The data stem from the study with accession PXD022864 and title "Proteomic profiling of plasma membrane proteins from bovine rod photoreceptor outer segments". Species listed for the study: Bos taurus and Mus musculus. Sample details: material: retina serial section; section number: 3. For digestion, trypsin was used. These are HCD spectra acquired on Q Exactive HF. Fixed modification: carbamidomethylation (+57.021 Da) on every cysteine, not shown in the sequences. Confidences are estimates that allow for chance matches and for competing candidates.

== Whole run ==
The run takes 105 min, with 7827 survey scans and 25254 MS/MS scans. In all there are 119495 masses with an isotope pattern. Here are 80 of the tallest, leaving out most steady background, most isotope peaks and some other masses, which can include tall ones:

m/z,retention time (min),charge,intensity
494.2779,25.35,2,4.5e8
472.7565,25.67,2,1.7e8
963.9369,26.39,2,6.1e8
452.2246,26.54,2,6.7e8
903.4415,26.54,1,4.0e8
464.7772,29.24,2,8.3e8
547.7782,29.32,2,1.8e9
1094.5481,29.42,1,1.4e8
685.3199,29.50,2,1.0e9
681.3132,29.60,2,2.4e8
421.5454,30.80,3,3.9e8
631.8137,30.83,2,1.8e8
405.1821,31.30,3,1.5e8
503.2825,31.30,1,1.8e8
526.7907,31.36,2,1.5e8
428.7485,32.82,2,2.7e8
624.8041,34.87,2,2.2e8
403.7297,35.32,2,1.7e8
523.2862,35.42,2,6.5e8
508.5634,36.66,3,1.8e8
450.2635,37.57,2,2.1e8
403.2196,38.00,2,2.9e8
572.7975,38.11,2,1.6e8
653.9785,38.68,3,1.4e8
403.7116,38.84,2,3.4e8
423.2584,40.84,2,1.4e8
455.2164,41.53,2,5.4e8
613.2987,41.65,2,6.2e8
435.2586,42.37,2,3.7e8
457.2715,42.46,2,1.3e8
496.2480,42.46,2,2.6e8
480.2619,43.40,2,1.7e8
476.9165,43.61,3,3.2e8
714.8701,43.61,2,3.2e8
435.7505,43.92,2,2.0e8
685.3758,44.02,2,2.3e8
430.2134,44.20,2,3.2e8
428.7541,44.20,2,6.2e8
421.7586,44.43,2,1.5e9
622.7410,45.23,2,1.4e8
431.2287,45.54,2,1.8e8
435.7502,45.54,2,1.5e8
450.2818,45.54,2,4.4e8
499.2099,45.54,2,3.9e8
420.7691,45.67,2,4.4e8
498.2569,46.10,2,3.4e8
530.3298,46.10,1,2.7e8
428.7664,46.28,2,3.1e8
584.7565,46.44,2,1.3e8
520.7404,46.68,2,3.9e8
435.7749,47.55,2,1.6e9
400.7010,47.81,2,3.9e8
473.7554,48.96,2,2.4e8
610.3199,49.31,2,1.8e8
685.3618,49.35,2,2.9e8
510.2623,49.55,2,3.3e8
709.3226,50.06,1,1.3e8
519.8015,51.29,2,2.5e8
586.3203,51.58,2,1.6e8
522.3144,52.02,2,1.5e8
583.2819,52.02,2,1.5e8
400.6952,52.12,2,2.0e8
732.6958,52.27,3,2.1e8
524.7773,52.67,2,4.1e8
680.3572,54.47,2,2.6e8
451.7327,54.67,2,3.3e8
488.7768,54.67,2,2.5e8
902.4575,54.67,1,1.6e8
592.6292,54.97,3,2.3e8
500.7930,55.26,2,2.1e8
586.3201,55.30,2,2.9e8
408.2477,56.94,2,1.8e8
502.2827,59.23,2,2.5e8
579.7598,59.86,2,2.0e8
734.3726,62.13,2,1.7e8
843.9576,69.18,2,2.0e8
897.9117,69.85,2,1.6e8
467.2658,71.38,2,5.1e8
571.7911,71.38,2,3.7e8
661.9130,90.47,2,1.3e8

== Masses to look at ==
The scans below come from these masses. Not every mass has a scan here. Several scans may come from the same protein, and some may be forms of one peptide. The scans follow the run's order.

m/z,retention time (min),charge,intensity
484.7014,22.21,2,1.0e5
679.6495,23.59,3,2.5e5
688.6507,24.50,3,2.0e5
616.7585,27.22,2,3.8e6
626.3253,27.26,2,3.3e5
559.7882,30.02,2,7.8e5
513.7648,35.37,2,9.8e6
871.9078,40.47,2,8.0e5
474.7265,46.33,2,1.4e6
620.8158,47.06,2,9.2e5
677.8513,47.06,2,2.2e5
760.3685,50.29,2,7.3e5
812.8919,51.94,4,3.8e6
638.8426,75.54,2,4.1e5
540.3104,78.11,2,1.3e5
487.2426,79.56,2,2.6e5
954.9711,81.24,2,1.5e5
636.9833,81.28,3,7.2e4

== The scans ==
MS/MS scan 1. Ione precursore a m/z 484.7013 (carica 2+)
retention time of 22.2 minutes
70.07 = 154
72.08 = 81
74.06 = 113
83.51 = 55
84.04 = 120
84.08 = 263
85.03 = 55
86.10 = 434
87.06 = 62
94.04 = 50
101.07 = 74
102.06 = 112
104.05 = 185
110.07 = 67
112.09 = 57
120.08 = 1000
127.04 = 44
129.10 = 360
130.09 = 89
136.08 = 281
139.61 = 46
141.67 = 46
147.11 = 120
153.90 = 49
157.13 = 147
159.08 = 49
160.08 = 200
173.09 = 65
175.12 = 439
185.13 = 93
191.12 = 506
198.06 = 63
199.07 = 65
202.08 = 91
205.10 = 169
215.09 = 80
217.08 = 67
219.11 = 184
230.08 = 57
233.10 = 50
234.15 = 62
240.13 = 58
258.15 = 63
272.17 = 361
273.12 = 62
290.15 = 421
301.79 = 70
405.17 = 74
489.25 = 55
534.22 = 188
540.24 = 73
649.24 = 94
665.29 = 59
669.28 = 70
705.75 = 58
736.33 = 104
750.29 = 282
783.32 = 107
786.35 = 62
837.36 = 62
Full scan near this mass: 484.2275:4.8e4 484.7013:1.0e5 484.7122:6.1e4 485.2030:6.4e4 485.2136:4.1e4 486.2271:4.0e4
Plausible peptides:
1. FATDEDDR - high, 99%
Protein: E3 ubiquitin-protein ligase MARCHF5 (Marchf5, Q3KNM2)
Interpreted peaks: 74.06 -> imm(T), 84.04 -> imm(E-H2O), 102.06 -> imm(E), 112.09 -> imm(R-NH3), 120.08 -> imm(F), 175.12 -> y1, 191.12 -> a2, 219.11 -> b2, 273.12 -> y2-NH3, 290.15 -> y2, 405.17 -> y3, 534.22 -> y4, 649.24 -> y5, 750.29 -> y6

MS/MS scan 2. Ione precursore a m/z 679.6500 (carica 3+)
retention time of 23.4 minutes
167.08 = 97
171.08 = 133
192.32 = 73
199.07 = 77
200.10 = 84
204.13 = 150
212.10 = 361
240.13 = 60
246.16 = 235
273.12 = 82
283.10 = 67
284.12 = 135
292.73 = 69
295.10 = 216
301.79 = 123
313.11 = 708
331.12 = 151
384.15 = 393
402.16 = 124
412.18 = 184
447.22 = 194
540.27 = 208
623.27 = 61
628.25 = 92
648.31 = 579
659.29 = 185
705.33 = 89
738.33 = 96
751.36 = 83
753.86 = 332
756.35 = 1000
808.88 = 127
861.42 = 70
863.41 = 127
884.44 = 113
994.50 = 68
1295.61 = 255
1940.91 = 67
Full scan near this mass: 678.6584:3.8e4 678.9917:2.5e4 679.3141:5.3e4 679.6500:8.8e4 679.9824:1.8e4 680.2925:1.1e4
Plausible peptides:
1. ESNAQPNPGEQKPPDGGEGK via the M+1 peak - high, 99%
Protein: a variant or close relative of Cyclic nucleotide-gated channel alpha-3 (Cnga3, Q9JJZ8)
Interpreted peaks: 199.07 -> b2-H2O, 200.10 -> int AQ, 204.13 -> y2, 212.10 -> int PN, 273.12 -> int SNA, 284.12 -> int PGE, 313.11 -> b3-H2O, 331.12 -> b3, 384.15 -> b4-H2O, 402.16 -> b4, 412.18 -> int PGEQ, 447.22 -> y5, 540.27 -> int PGEQK, 648.31 -> y13++, 659.29 -> y7, 705.33 -> y14++, 738.33 -> y8-H2O, 753.86 -> y15++, 756.35 -> y8, 808.88 -> y16-H2O++, 884.44 -> y9, 994.50 -> y10-H2O, 1295.61 -> y13

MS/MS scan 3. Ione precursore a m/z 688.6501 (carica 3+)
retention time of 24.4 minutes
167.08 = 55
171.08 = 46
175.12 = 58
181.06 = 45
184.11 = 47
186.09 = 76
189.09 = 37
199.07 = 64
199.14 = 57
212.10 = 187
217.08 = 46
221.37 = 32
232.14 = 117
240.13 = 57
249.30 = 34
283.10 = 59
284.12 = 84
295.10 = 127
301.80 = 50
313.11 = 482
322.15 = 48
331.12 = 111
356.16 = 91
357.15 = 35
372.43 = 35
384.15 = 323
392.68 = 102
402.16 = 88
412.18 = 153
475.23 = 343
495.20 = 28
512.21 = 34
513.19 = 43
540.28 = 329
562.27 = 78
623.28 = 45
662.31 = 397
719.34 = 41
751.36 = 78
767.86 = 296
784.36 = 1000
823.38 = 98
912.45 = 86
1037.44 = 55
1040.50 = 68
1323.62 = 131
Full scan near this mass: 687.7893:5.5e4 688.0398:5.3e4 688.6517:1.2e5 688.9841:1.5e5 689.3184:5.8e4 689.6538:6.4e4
Plausible peptides:
1. ESNAQPNPGEQKPPDGGEGR - high, 99%
Protein: Cyclic nucleotide-gated channel alpha-3 (Cnga3, Q9JJZ8)
Interpreted peaks: 175.12 -> y1, 184.11 -> int PN-CO, 186.09 -> int NA, 189.09 -> a2, 199.07 -> b2-H2O, 212.10 -> int PN, 217.08 -> b2, 232.14 -> y2, 284.12 -> int PGE, 313.11 -> b3-H2O, 331.12 -> b3, 384.15 -> b4-H2O, 392.68 -> y8++, 402.16 -> b4, 412.18 -> int PGEQ, 475.23 -> y5, 512.21 -> b5-H2O, 513.19 -> b5-NH3, 540.28 -> int PGEQK, 623.28 -> int PNPGEQ, 662.31 -> y13++, 719.34 -> y14++, 767.86 -> y15++, 784.36 -> y8, 823.38 -> y16-NH3++, 912.45 -> y9, 1040.50 -> y10, 1323.62 -> y13

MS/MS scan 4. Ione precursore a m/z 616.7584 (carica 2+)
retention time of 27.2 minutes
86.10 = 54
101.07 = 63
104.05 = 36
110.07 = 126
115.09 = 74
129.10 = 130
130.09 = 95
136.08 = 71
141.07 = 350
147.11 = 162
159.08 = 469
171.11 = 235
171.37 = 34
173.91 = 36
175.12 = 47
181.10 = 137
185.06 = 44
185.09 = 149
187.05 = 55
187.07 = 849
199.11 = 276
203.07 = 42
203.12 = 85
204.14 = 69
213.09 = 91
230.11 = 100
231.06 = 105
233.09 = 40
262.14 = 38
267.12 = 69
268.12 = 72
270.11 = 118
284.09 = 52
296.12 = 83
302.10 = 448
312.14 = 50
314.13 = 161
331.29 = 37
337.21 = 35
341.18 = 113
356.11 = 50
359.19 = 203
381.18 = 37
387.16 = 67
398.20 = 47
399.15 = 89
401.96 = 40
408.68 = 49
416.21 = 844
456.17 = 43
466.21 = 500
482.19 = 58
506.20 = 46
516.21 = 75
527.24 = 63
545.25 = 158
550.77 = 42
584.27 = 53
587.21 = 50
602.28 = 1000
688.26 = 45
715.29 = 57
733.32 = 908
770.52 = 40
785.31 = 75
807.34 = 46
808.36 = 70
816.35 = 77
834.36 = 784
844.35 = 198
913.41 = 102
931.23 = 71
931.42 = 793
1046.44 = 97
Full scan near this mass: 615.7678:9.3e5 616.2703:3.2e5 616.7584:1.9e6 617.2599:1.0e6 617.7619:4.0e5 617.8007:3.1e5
Plausible peptides:
1. ADDPTMGEGPDK - high, 99%
Protein: Syntaxin-binding protein 1 (Stxbp1, O08599)
Interpreted peaks: 104.05 -> imm(M), 129.10 -> y1-H2O, 130.09 -> y1-NH3, 147.11 -> y1, 159.08 -> a2, 171.11 -> int PT-CO, 181.10 -> int PT-H2O, 185.09 -> int DP-CO, 187.07 -> b2, 199.11 -> int PT, 203.07 -> int DD-CO, 213.09 -> int DP, 231.06 -> int DD, 233.09 -> int TM, 262.14 -> y2, 270.11 -> int GPD, 284.09 -> b3-H2O, 296.12 -> int DPT-H2O, 302.10 -> b3, 314.13 -> int DPT, 341.18 -> y3-H2O, 359.19 -> y3, 398.20 -> y4-H2O, 399.15 -> b4, 408.68 -> y8-H2O++, 416.21 -> y4, 466.21 -> y9++, 482.19 -> b5-H2O, 516.21 -> int PTMGE, 527.24 -> y5-H2O, 545.25 -> y5, 602.28 -> y6, 688.26 -> b7, 733.32 -> y7, 816.35 -> y8-H2O, 834.36 -> y8, 913.41 -> y9-H2O, 931.42 -> y9, 1046.44 -> y10

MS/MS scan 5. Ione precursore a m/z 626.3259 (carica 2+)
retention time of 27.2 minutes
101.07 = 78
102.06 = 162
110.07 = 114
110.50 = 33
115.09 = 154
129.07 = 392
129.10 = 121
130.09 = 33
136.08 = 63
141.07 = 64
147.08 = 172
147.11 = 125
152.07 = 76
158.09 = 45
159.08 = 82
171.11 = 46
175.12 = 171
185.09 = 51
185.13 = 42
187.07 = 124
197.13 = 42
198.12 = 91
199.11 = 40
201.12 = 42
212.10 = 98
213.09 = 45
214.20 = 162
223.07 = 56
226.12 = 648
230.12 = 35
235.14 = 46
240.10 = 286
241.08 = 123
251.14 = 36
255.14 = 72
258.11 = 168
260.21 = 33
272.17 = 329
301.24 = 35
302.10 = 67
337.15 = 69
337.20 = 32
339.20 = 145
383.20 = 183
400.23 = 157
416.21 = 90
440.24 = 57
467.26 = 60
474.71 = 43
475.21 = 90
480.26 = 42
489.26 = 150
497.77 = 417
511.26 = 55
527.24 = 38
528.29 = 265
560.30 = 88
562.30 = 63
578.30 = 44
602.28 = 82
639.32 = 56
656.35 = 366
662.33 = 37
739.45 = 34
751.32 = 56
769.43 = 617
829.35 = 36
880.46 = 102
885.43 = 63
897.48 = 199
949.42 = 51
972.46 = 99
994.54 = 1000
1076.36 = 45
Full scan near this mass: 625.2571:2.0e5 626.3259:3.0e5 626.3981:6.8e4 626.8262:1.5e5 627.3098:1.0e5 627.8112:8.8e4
Plausible peptides:
1. EQPQLQQQPR - high, 99%
Protein: Hydroxysteroid dehydrogenase-like protein 2 (Hsdl2, Q2TPA8)
Interpreted peaks: 101.07 -> imm(Q), 102.06 -> a1, 158.09 -> y1-NH3, 175.12 -> y1, 198.12 -> int QP-CO, 226.12 -> int QP, 230.12 -> a2, 240.10 -> b2-H2O, 241.08 -> b2-NH3, 255.14 -> y2-NH3, 258.11 -> b2, 272.17 -> y2, 337.15 -> b3-H2O, 339.20 -> int PQL, 383.20 -> y3-NH3, 400.23 -> y3, 467.26 -> int QPQL, 489.26 -> y8-NH3++, 497.77 -> y8++, 511.26 -> y4-NH3, 528.29 -> y4, 639.32 -> y5-NH3, 656.35 -> y5, 769.43 -> y6, 880.46 -> y7-NH3, 994.54 -> y8

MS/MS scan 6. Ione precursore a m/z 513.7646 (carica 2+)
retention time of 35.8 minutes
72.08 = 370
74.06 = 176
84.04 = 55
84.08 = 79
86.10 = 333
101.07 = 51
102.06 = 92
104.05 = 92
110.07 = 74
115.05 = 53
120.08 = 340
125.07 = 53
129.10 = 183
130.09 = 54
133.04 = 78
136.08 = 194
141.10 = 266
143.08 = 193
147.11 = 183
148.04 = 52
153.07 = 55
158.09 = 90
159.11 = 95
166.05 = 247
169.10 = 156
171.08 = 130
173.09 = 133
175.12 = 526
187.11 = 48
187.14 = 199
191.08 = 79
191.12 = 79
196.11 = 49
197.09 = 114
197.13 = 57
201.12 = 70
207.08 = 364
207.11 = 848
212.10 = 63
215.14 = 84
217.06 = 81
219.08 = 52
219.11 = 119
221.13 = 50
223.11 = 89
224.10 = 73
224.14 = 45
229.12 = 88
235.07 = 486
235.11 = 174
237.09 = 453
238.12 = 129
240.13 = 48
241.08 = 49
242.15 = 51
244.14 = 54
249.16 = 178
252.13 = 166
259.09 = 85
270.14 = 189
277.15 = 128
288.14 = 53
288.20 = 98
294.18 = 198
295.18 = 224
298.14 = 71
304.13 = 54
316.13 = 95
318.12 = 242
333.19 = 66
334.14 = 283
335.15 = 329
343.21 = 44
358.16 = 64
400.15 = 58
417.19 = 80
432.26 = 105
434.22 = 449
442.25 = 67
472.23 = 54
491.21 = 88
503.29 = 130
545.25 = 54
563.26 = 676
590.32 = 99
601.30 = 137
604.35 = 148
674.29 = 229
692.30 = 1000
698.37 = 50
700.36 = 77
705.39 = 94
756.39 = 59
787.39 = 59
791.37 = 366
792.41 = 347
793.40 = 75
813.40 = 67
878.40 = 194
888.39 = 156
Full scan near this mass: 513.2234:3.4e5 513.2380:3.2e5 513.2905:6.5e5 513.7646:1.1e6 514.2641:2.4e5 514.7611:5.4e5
Plausible peptides:
1. SFSTTAVSAR - fairly high, 95%
Protein: Syntaxin-binding protein 1 (Stxbp1, O08599)
Interpreted peaks: 72.08 -> imm(V), 74.06 -> imm(T), 120.08 -> imm(F), 158.09 -> y1-NH3, 175.12 -> y1, 207.11 -> a2, 235.11 -> b2, 304.13 -> b3-H2O, 333.19 -> y3, 432.26 -> y4, 503.29 -> y5, 604.35 -> y6, 705.39 -> y7, 792.41 -> y8

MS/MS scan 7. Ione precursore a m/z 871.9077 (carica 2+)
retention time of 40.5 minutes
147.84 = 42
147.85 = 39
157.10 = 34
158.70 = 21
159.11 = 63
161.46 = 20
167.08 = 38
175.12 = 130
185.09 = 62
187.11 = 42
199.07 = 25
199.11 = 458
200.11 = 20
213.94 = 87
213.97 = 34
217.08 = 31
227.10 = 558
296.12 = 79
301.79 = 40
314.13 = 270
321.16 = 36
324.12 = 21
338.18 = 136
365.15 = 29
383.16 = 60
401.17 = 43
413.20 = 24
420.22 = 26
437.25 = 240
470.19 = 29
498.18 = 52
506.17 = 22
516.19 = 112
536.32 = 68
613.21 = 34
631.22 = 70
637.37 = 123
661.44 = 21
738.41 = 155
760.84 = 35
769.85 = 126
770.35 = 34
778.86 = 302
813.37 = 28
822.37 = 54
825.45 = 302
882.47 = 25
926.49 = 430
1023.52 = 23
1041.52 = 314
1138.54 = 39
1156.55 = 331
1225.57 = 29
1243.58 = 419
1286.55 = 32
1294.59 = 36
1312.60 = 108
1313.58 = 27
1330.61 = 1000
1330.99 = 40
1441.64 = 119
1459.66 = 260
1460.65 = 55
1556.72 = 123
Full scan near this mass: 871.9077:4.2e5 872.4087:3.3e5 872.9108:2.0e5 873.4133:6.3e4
Plausible peptides:
1. VSPESSDDTSTTVVYR - high, 99%
Protein: Isoform 2 of Glutaminase kidney isoform, mitochondrial (Gls, D3Z7P3-2)
Interpreted peaks: 157.10 -> int SP-CO, 159.11 -> a2, 167.08 -> int SP-H2O, 175.12 -> y1, 185.09 -> int SP, 187.11 -> b2, 199.07 -> int ES-H2O, 199.11 -> int PE-CO, 217.08 -> int ES, 227.10 -> int PE, 296.12 -> int SPE-H2O, 314.13 -> int SPE, 321.16 -> y2-NH3, 338.18 -> y2, 401.17 -> int SPES, 413.20 -> b4, 420.22 -> y3-NH3, 437.25 -> y3, 516.19 -> int PESSD, 536.32 -> y4, 631.22 -> int PESSDD, 637.37 -> y5, 738.41 -> y6, 769.85 -> y14-H2O++, 770.35 -> y14-NH3++, 778.86 -> y14++, 813.37 -> y15-H2O++, 822.37 -> y15++, 825.45 -> y7, 926.49 -> y8, 1023.52 -> y9-H2O, 1041.52 -> y9, 1138.54 -> y10-H2O, 1156.55 -> y10, 1225.57 -> y11-H2O, 1243.58 -> y11, 1312.60 -> y12-H2O, 1313.58 -> y12-NH3, 1330.61 -> y12, 1441.64 -> y13-H2O, 1459.66 -> y13, 1556.72 -> y14

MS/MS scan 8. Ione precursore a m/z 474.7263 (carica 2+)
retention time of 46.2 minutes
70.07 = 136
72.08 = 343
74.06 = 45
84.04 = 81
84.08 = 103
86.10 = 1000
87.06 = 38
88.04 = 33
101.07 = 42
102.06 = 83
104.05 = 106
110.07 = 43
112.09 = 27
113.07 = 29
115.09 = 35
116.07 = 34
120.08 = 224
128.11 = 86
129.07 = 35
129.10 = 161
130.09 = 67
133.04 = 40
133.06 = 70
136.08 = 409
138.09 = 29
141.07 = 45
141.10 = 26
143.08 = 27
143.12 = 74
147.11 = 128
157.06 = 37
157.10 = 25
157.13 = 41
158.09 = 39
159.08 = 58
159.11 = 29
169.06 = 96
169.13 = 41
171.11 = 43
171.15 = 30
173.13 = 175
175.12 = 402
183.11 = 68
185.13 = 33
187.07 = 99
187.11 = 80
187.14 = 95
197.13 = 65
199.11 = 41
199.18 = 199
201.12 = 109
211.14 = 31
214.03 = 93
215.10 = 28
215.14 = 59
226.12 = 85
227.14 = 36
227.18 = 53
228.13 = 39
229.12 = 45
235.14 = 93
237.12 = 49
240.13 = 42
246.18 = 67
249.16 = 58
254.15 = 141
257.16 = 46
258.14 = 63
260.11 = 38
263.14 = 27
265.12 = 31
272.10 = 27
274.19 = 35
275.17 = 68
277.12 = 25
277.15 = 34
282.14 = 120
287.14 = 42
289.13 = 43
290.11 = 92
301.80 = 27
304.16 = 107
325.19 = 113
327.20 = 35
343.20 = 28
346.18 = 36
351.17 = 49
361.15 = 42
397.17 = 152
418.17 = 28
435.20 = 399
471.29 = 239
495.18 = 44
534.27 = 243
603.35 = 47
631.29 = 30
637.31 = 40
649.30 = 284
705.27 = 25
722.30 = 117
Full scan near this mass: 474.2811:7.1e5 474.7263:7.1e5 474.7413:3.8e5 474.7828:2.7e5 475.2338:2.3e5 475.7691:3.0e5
Plausible peptides:
1. EGLDVMER - high, 99%
Protein: E3 ubiquitin-protein ligase MARCHF5 (Marchf5, Q3KNM2)
Interpreted peaks: 72.08 -> imm(V), 84.04 -> imm(E-H2O), 86.10 -> imm(L/I), 88.04 -> imm(D), 102.06 -> a1, 104.05 -> imm(M), 112.09 -> imm(R-NH3), 158.09 -> y1-NH3, 159.08 -> a2, 169.06 -> b2-H2O, 175.12 -> y1, 187.07 -> b2, 282.14 -> b3-H2O, 287.14 -> y2-NH3, 304.16 -> y2, 397.17 -> b4-H2O, 418.17 -> y3-NH3, 435.20 -> y3, 534.27 -> y4, 631.29 -> y5-H2O, 649.30 -> y5

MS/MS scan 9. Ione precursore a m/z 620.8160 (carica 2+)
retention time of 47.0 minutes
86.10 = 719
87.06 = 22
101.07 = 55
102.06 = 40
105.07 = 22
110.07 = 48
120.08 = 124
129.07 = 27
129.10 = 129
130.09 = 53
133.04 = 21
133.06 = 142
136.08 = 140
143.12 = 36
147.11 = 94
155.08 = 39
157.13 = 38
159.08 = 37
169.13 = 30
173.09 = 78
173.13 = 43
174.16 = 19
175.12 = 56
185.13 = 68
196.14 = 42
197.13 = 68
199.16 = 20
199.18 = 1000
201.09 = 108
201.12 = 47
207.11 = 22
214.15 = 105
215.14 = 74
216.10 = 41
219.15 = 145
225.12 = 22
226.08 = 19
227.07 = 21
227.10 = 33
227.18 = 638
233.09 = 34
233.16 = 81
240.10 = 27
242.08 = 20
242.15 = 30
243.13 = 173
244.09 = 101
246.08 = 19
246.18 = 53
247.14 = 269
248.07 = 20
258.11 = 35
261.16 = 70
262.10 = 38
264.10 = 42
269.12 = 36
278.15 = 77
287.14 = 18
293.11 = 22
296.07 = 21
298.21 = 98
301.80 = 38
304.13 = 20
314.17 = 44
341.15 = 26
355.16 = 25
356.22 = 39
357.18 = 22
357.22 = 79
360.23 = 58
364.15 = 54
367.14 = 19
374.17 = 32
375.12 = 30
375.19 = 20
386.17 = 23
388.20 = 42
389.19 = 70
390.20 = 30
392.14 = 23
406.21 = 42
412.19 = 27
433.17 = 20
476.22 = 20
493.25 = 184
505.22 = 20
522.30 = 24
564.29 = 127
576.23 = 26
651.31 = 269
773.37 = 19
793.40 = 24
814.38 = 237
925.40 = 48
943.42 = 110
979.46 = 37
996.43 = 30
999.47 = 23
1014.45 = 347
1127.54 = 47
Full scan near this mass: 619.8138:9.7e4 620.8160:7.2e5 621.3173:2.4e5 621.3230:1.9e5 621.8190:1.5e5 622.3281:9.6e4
Plausible peptides:
1. LLAEYSASQMK - high, 99%
Protein: Cyclic nucleotide-gated channel alpha-3 (Cnga3, Q9JJZ8)
Interpreted peaks: 86.10 -> imm(L/I), 101.07 -> imm(Q), 102.06 -> imm(E), 129.10 -> y1-H2O, 130.09 -> y1-NH3, 136.08 -> imm(Y), 147.11 -> y1, 157.13 -> int LA-CO, 159.08 -> int SA, 173.09 -> int AE-CO, 185.13 -> int LA, 199.18 -> a2, 201.09 -> int AE, 216.10 -> int SQ, 227.18 -> b2, 269.12 -> int ASQ-H2O, 278.15 -> y2, 287.14 -> int ASQ, 293.11 -> int EY, 298.21 -> b3, 314.17 -> int LAE, 364.15 -> int AEY, 374.17 -> int SASQ, 388.20 -> y3-H2O, 389.19 -> y3-NH3, 406.21 -> y3, 476.22 -> y4-NH3, 493.25 -> y4, 564.29 -> y5, 651.31 -> y6, 814.38 -> y7, 925.40 -> y8-H2O, 943.42 -> y8, 1014.45 -> y9, 1127.54 -> y10

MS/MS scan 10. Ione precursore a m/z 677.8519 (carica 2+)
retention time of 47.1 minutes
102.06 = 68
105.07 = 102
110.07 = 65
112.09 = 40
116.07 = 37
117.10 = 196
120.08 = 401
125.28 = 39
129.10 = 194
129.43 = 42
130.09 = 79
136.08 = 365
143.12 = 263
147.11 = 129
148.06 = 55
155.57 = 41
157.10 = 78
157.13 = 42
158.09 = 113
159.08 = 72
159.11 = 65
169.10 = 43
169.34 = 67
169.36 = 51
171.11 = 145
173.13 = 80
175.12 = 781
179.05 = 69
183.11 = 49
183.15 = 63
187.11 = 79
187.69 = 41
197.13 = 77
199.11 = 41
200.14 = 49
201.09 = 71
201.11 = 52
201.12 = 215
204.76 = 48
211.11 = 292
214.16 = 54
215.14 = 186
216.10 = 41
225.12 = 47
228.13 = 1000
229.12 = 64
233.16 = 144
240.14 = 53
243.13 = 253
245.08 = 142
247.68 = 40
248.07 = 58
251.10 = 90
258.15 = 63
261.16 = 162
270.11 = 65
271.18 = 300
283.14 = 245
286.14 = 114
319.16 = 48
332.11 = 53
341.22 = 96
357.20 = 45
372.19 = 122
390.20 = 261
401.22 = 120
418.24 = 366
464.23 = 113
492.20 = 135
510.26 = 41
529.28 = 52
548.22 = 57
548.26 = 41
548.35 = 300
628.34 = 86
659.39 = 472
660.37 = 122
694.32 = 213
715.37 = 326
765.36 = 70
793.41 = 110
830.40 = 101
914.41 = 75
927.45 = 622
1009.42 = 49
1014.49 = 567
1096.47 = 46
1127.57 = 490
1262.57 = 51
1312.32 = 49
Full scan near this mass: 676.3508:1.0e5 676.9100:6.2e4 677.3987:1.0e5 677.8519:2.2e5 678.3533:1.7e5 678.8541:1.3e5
Plausible peptides:
1. VQISPDSGGLPER - high, 99%
Protein: Far upstream element-binding protein 2 (Khsrp, Q3U0V1)
Interpreted peaks: 102.06 -> imm(E), 112.09 -> imm(R-NH3), 158.09 -> y1-NH3, 175.12 -> y1, 200.14 -> a2, 211.11 -> b2-NH3, 228.13 -> b2, 341.22 -> b3, 401.22 -> y3, 464.23 -> y9++, 628.34 -> y6, 715.37 -> y7, 830.40 -> y8, 927.45 -> y9, 1014.49 -> y10, 1127.57 -> y11

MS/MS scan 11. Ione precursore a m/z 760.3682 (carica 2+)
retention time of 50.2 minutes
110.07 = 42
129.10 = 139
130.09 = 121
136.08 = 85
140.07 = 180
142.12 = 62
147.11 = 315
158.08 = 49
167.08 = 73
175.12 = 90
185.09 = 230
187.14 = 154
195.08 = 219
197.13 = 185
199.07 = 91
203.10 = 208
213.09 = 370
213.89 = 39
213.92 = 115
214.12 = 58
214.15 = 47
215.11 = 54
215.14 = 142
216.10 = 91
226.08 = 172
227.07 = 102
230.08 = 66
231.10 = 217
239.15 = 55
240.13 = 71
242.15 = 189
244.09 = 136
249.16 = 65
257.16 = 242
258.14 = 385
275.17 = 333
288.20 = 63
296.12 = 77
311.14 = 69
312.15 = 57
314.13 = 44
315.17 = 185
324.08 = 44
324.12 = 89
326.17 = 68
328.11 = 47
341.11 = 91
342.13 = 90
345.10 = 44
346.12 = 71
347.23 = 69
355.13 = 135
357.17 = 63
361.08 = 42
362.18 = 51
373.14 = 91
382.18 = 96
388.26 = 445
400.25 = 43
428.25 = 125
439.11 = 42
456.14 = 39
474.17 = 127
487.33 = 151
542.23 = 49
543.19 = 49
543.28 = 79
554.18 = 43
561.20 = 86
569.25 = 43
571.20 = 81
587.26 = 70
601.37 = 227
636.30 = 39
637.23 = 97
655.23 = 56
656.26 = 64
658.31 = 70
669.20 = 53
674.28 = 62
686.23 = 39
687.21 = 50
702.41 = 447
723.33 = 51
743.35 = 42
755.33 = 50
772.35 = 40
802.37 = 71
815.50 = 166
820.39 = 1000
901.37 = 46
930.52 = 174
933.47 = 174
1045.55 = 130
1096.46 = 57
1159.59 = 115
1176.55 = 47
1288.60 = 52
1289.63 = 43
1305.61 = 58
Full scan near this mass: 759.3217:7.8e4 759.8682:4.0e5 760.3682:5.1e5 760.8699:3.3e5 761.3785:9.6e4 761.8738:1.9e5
Plausible peptides:
1. LTEDQLPSCESLK - high, 99%
Protein: Phosphoglycerate mutase 1 (Pgam1, Q9DBJ1)
Interpreted peaks: 129.10 -> y1-H2O, 130.09 -> y1-NH3, 147.11 -> y1, 187.14 -> a2, 197.13 -> b2-H2O, 215.14 -> b2, 326.17 -> b3-H2O, 328.11 -> int TED-H2O, 346.12 -> int TED, 347.23 -> y3, 355.13 -> int EDQ-H2O, 357.17 -> int DQL, 373.14 -> int EDQ, 561.20 -> int PSCES, 569.25 -> b5-H2O, 587.26 -> b5, 636.30 -> y5, 674.28 -> int PSCESL, 723.33 -> y6, 802.37 -> y7-H2O, 820.39 -> y7, 933.47 -> y8, 1176.55 -> y10, 1305.61 -> y11
Probable co-eluting peptide: ETENDDLTNVIQK/2 at m/z 759.87, with 231.10 -> b2, 275.17 -> y2, 388.26 -> y3, 487.33 -> y4, 601.37 -> y5, 702.41 -> y6, 815.50 -> y7, 930.52 -> y8, 1045.55 -> y9, 1159.59 -> y10

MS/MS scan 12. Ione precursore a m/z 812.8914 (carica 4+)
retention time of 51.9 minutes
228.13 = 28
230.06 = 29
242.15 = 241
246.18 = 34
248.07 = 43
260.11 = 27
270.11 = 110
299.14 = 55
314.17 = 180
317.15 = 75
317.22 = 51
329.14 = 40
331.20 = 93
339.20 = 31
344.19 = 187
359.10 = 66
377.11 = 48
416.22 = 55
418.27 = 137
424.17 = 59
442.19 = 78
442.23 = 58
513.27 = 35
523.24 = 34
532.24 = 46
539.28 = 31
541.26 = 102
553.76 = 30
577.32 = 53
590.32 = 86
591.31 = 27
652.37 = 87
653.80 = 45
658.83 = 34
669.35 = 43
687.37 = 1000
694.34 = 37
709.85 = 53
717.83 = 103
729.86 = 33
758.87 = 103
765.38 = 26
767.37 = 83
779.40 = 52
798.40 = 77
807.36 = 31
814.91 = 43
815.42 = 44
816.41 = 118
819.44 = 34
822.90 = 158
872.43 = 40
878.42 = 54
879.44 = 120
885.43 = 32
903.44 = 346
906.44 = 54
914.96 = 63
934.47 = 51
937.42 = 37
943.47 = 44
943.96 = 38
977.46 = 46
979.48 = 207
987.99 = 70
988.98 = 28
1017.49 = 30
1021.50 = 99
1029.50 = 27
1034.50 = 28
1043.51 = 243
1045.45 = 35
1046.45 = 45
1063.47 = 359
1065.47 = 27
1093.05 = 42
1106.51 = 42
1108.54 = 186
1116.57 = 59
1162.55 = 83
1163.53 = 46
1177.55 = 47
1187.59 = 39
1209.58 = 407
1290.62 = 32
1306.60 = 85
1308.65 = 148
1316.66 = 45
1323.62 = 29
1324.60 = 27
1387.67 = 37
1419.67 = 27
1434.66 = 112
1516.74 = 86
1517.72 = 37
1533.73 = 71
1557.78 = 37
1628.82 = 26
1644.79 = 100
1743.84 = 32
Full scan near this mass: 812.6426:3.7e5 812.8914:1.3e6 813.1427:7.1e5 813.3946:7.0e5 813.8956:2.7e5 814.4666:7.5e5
Plausible peptides: no peptide assigned

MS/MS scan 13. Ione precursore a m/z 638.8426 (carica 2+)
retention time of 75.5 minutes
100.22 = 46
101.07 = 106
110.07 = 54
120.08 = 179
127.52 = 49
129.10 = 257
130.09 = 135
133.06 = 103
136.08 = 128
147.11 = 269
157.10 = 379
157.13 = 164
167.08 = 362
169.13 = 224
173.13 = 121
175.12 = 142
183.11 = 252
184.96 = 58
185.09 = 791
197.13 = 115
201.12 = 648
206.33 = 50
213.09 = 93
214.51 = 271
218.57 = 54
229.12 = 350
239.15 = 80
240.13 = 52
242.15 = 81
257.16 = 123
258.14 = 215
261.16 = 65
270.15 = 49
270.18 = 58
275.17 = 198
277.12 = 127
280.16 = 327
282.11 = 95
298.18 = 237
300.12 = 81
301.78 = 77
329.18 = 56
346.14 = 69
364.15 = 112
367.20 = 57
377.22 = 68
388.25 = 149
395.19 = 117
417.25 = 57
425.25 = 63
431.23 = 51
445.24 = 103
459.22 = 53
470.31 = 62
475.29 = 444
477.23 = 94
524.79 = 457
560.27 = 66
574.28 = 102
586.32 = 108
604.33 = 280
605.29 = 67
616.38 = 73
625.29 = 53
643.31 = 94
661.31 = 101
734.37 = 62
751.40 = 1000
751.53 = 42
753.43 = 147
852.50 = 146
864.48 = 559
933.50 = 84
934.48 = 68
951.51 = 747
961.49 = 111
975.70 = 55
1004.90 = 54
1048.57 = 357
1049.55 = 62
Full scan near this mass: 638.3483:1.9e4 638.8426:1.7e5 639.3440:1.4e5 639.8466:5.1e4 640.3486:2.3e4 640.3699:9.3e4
Plausible peptides:
1. LDPSIFESLQK - high, 99%
Protein: RuvB-like 1 (Ruvbl1, P60122)
Interpreted peaks: 101.07 -> imm(Q), 120.08 -> imm(F), 129.10 -> y1-H2O, 130.09 -> y1-NH3, 147.11 -> y1, 157.10 -> int PS-CO, 167.08 -> int PS-H2O, 185.09 -> int PS, 201.12 -> a2, 213.09 -> int DP, 229.12 -> b2, 242.15 -> int LQ, 257.16 -> y2-H2O, 258.14 -> y2-NH3, 261.16 -> int IF, 275.17 -> y2, 277.12 -> int FE, 282.11 -> int DPS-H2O, 298.18 -> a3, 300.12 -> int DPS, 329.18 -> int SLQ, 346.14 -> int FES-H2O, 364.15 -> int FES, 367.20 -> y6-H2O++, 388.25 -> y3, 395.19 -> b4-H2O, 445.24 -> int PSIF, 475.29 -> y4, 477.23 -> int SIFE, 524.79 -> y9++, 574.28 -> int PSIFE, 586.32 -> y5-H2O, 604.33 -> y5, 734.37 -> y6-NH3, 751.40 -> y6, 864.48 -> y7, 933.50 -> y8-H2O, 934.48 -> y8-NH3, 951.51 -> y8, 1048.57 -> y9

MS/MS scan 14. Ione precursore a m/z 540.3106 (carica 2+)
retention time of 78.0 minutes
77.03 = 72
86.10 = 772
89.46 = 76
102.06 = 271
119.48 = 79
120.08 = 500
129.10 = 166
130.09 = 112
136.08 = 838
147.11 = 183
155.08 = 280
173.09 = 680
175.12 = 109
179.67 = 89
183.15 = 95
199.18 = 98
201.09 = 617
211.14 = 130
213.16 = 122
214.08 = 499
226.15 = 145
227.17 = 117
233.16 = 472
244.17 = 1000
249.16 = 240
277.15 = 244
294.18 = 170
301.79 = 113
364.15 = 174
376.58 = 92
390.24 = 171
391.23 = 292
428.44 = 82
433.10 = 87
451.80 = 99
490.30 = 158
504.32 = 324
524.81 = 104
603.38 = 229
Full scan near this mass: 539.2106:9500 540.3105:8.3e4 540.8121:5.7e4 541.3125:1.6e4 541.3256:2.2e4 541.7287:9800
Plausible peptides:
1. AEYLIVFPK - high, 99%
Protein: E3 ubiquitin-protein ligase MARCHF5 (Marchf5, Q3KNM2)
Interpreted peaks: 86.10 -> imm(L/I), 102.06 -> imm(E), 120.08 -> imm(F), 129.10 -> y1-H2O, 130.09 -> y1-NH3, 136.08 -> imm(Y), 147.11 -> y1, 173.09 -> a2, 199.18 -> int LI-CO, 201.09 -> b2, 213.16 -> int IV, 226.15 -> y2-H2O, 227.17 -> int LI, 244.17 -> y2, 249.16 -> int YL-CO, 277.15 -> int YL, 364.15 -> b3, 390.24 -> int YLI, 391.23 -> y3, 490.30 -> y4, 603.38 -> y5

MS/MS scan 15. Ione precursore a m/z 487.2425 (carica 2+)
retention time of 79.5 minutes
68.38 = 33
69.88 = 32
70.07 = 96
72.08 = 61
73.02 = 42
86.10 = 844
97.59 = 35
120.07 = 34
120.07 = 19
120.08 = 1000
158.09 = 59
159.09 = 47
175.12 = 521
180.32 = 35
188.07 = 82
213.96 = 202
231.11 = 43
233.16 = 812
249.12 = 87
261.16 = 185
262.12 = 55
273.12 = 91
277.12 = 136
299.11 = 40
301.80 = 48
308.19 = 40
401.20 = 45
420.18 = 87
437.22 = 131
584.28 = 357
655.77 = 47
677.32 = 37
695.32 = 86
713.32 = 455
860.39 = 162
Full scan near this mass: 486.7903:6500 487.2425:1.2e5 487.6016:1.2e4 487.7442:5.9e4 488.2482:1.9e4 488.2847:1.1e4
Plausible peptides:
1. LFEFFDR - high, 99%
Protein: Cyclic nucleotide-gated channel alpha-3 (Cnga3, Q9JJZ8)
Interpreted peaks: 86.10 -> imm(L/I), 120.08 -> imm(F), 158.09 -> y1-NH3, 175.12 -> y1, 233.16 -> a2, 249.12 -> int FE-CO, 261.16 -> b2, 273.12 -> y2-NH3, 277.12 -> int FE, 420.18 -> y3-NH3, 437.22 -> y3, 584.28 -> y4, 695.32 -> y5-H2O, 713.32 -> y5, 860.39 -> y6

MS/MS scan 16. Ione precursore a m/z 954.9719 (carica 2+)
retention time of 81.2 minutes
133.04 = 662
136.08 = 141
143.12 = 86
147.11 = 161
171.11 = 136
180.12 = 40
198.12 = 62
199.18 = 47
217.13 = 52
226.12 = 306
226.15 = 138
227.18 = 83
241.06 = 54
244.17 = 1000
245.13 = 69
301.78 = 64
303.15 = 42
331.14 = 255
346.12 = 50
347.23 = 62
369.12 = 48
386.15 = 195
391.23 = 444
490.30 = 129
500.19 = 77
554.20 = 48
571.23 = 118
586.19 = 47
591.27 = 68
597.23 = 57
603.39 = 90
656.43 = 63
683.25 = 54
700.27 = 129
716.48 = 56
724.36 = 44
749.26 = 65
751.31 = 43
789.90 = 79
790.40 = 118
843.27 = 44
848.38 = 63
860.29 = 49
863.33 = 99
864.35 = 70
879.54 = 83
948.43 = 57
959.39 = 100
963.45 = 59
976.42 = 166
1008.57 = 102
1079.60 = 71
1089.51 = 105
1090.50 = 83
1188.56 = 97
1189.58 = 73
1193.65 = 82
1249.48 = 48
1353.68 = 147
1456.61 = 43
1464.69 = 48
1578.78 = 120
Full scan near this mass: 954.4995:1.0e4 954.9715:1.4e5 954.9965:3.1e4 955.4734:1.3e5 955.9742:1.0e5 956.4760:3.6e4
Relative to scan 14, the neutral mass is about 829.32 Da heavier. Shared peaks include that scan's y1, y2, y3, y4 and y5.
Plausible peptides:
1. VACPQCNAEYLIVFPK - high, 99%
Protein: E3 ubiquitin-protein ligase MARCHF5 (Marchf5, Q3KNM2)
Interpreted peaks: 133.04 -> imm(C(cam)), 136.08 -> imm(Y), 143.12 -> a2, 147.11 -> y1, 171.11 -> b2, 198.12 -> int PQ-CO, 199.18 -> int LI-CO, 217.13 -> int FP-CO, 226.12 -> int PQ, 226.15 -> y2-H2O, 227.18 -> int LI, 244.17 -> y2, 245.13 -> int FP, 303.15 -> a3, 331.14 -> b3, 346.12 -> int CNA, 386.15 -> int CPQ, 391.23 -> y3, 490.30 -> y4, 500.19 -> int PQCN, 571.23 -> int PQCNA, 603.39 -> y5, 700.27 -> int PQCNAE, 716.48 -> y6, 789.90 -> y13++, 790.40 -> y13++ iso1, 879.54 -> y7, 1008.57 -> y8, 1079.60 -> y9, 1193.65 -> y10, 1353.68 -> y11, 1578.78 -> y13

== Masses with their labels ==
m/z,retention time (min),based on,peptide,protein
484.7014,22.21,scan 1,FATDEDDR,Marchf5
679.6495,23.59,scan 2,ESNAQPNPGEQKPPDGGEGK via the M+1 peak,a variant or close relative of Cnga3
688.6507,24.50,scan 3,ESNAQPNPGEQKPPDGGEGR,Cnga3
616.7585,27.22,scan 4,ADDPTMGEGPDK,Stxbp1
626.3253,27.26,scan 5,EQPQLQQQPR,Hsdl2
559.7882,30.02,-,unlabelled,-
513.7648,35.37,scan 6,SFSTTAVSAR,Stxbp1
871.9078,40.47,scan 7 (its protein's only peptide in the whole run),VSPESSDDTSTTVVYR,Gls (rests on one peptide)
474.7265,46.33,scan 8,EGLDVMER,Marchf5
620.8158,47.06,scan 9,LLAEYSASQMK,Cnga3
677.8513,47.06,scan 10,VQISPDSGGLPER,Khsrp
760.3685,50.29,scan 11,LTEDQLPSCESLK,Pgam1
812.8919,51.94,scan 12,unlabelled,-
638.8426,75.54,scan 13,LDPSIFESLQK,Ruvbl1
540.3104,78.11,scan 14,AEYLIVFPK,Marchf5
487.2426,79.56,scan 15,LFEFFDR,Cnga3
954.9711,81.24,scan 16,VACPQCNAEYLIVFPK,Marchf5
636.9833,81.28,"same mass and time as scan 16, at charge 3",VACPQCNAEYLIVFPK,Marchf5

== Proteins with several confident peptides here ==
- Scans 1, 8, 14 and 16: 4 peptides of E3 ubiquitin-protein ligase MARCHF5 (Marchf5, Q3KNM2). These scans cover residues 18-25, 63-78 and 129-136 of its 278 residues.
- Scans 2, 3, 9 and 15: 4 peptides of Cyclic nucleotide-gated channel alpha-3 (Cnga3, Q9JJZ8) or of its close relatives.
- Scans 4 and 6: 2 peptides of Syntaxin-binding protein 1 (Stxbp1, O08599). These scans cover residues 214-225 and 509-518 of its 594 residues.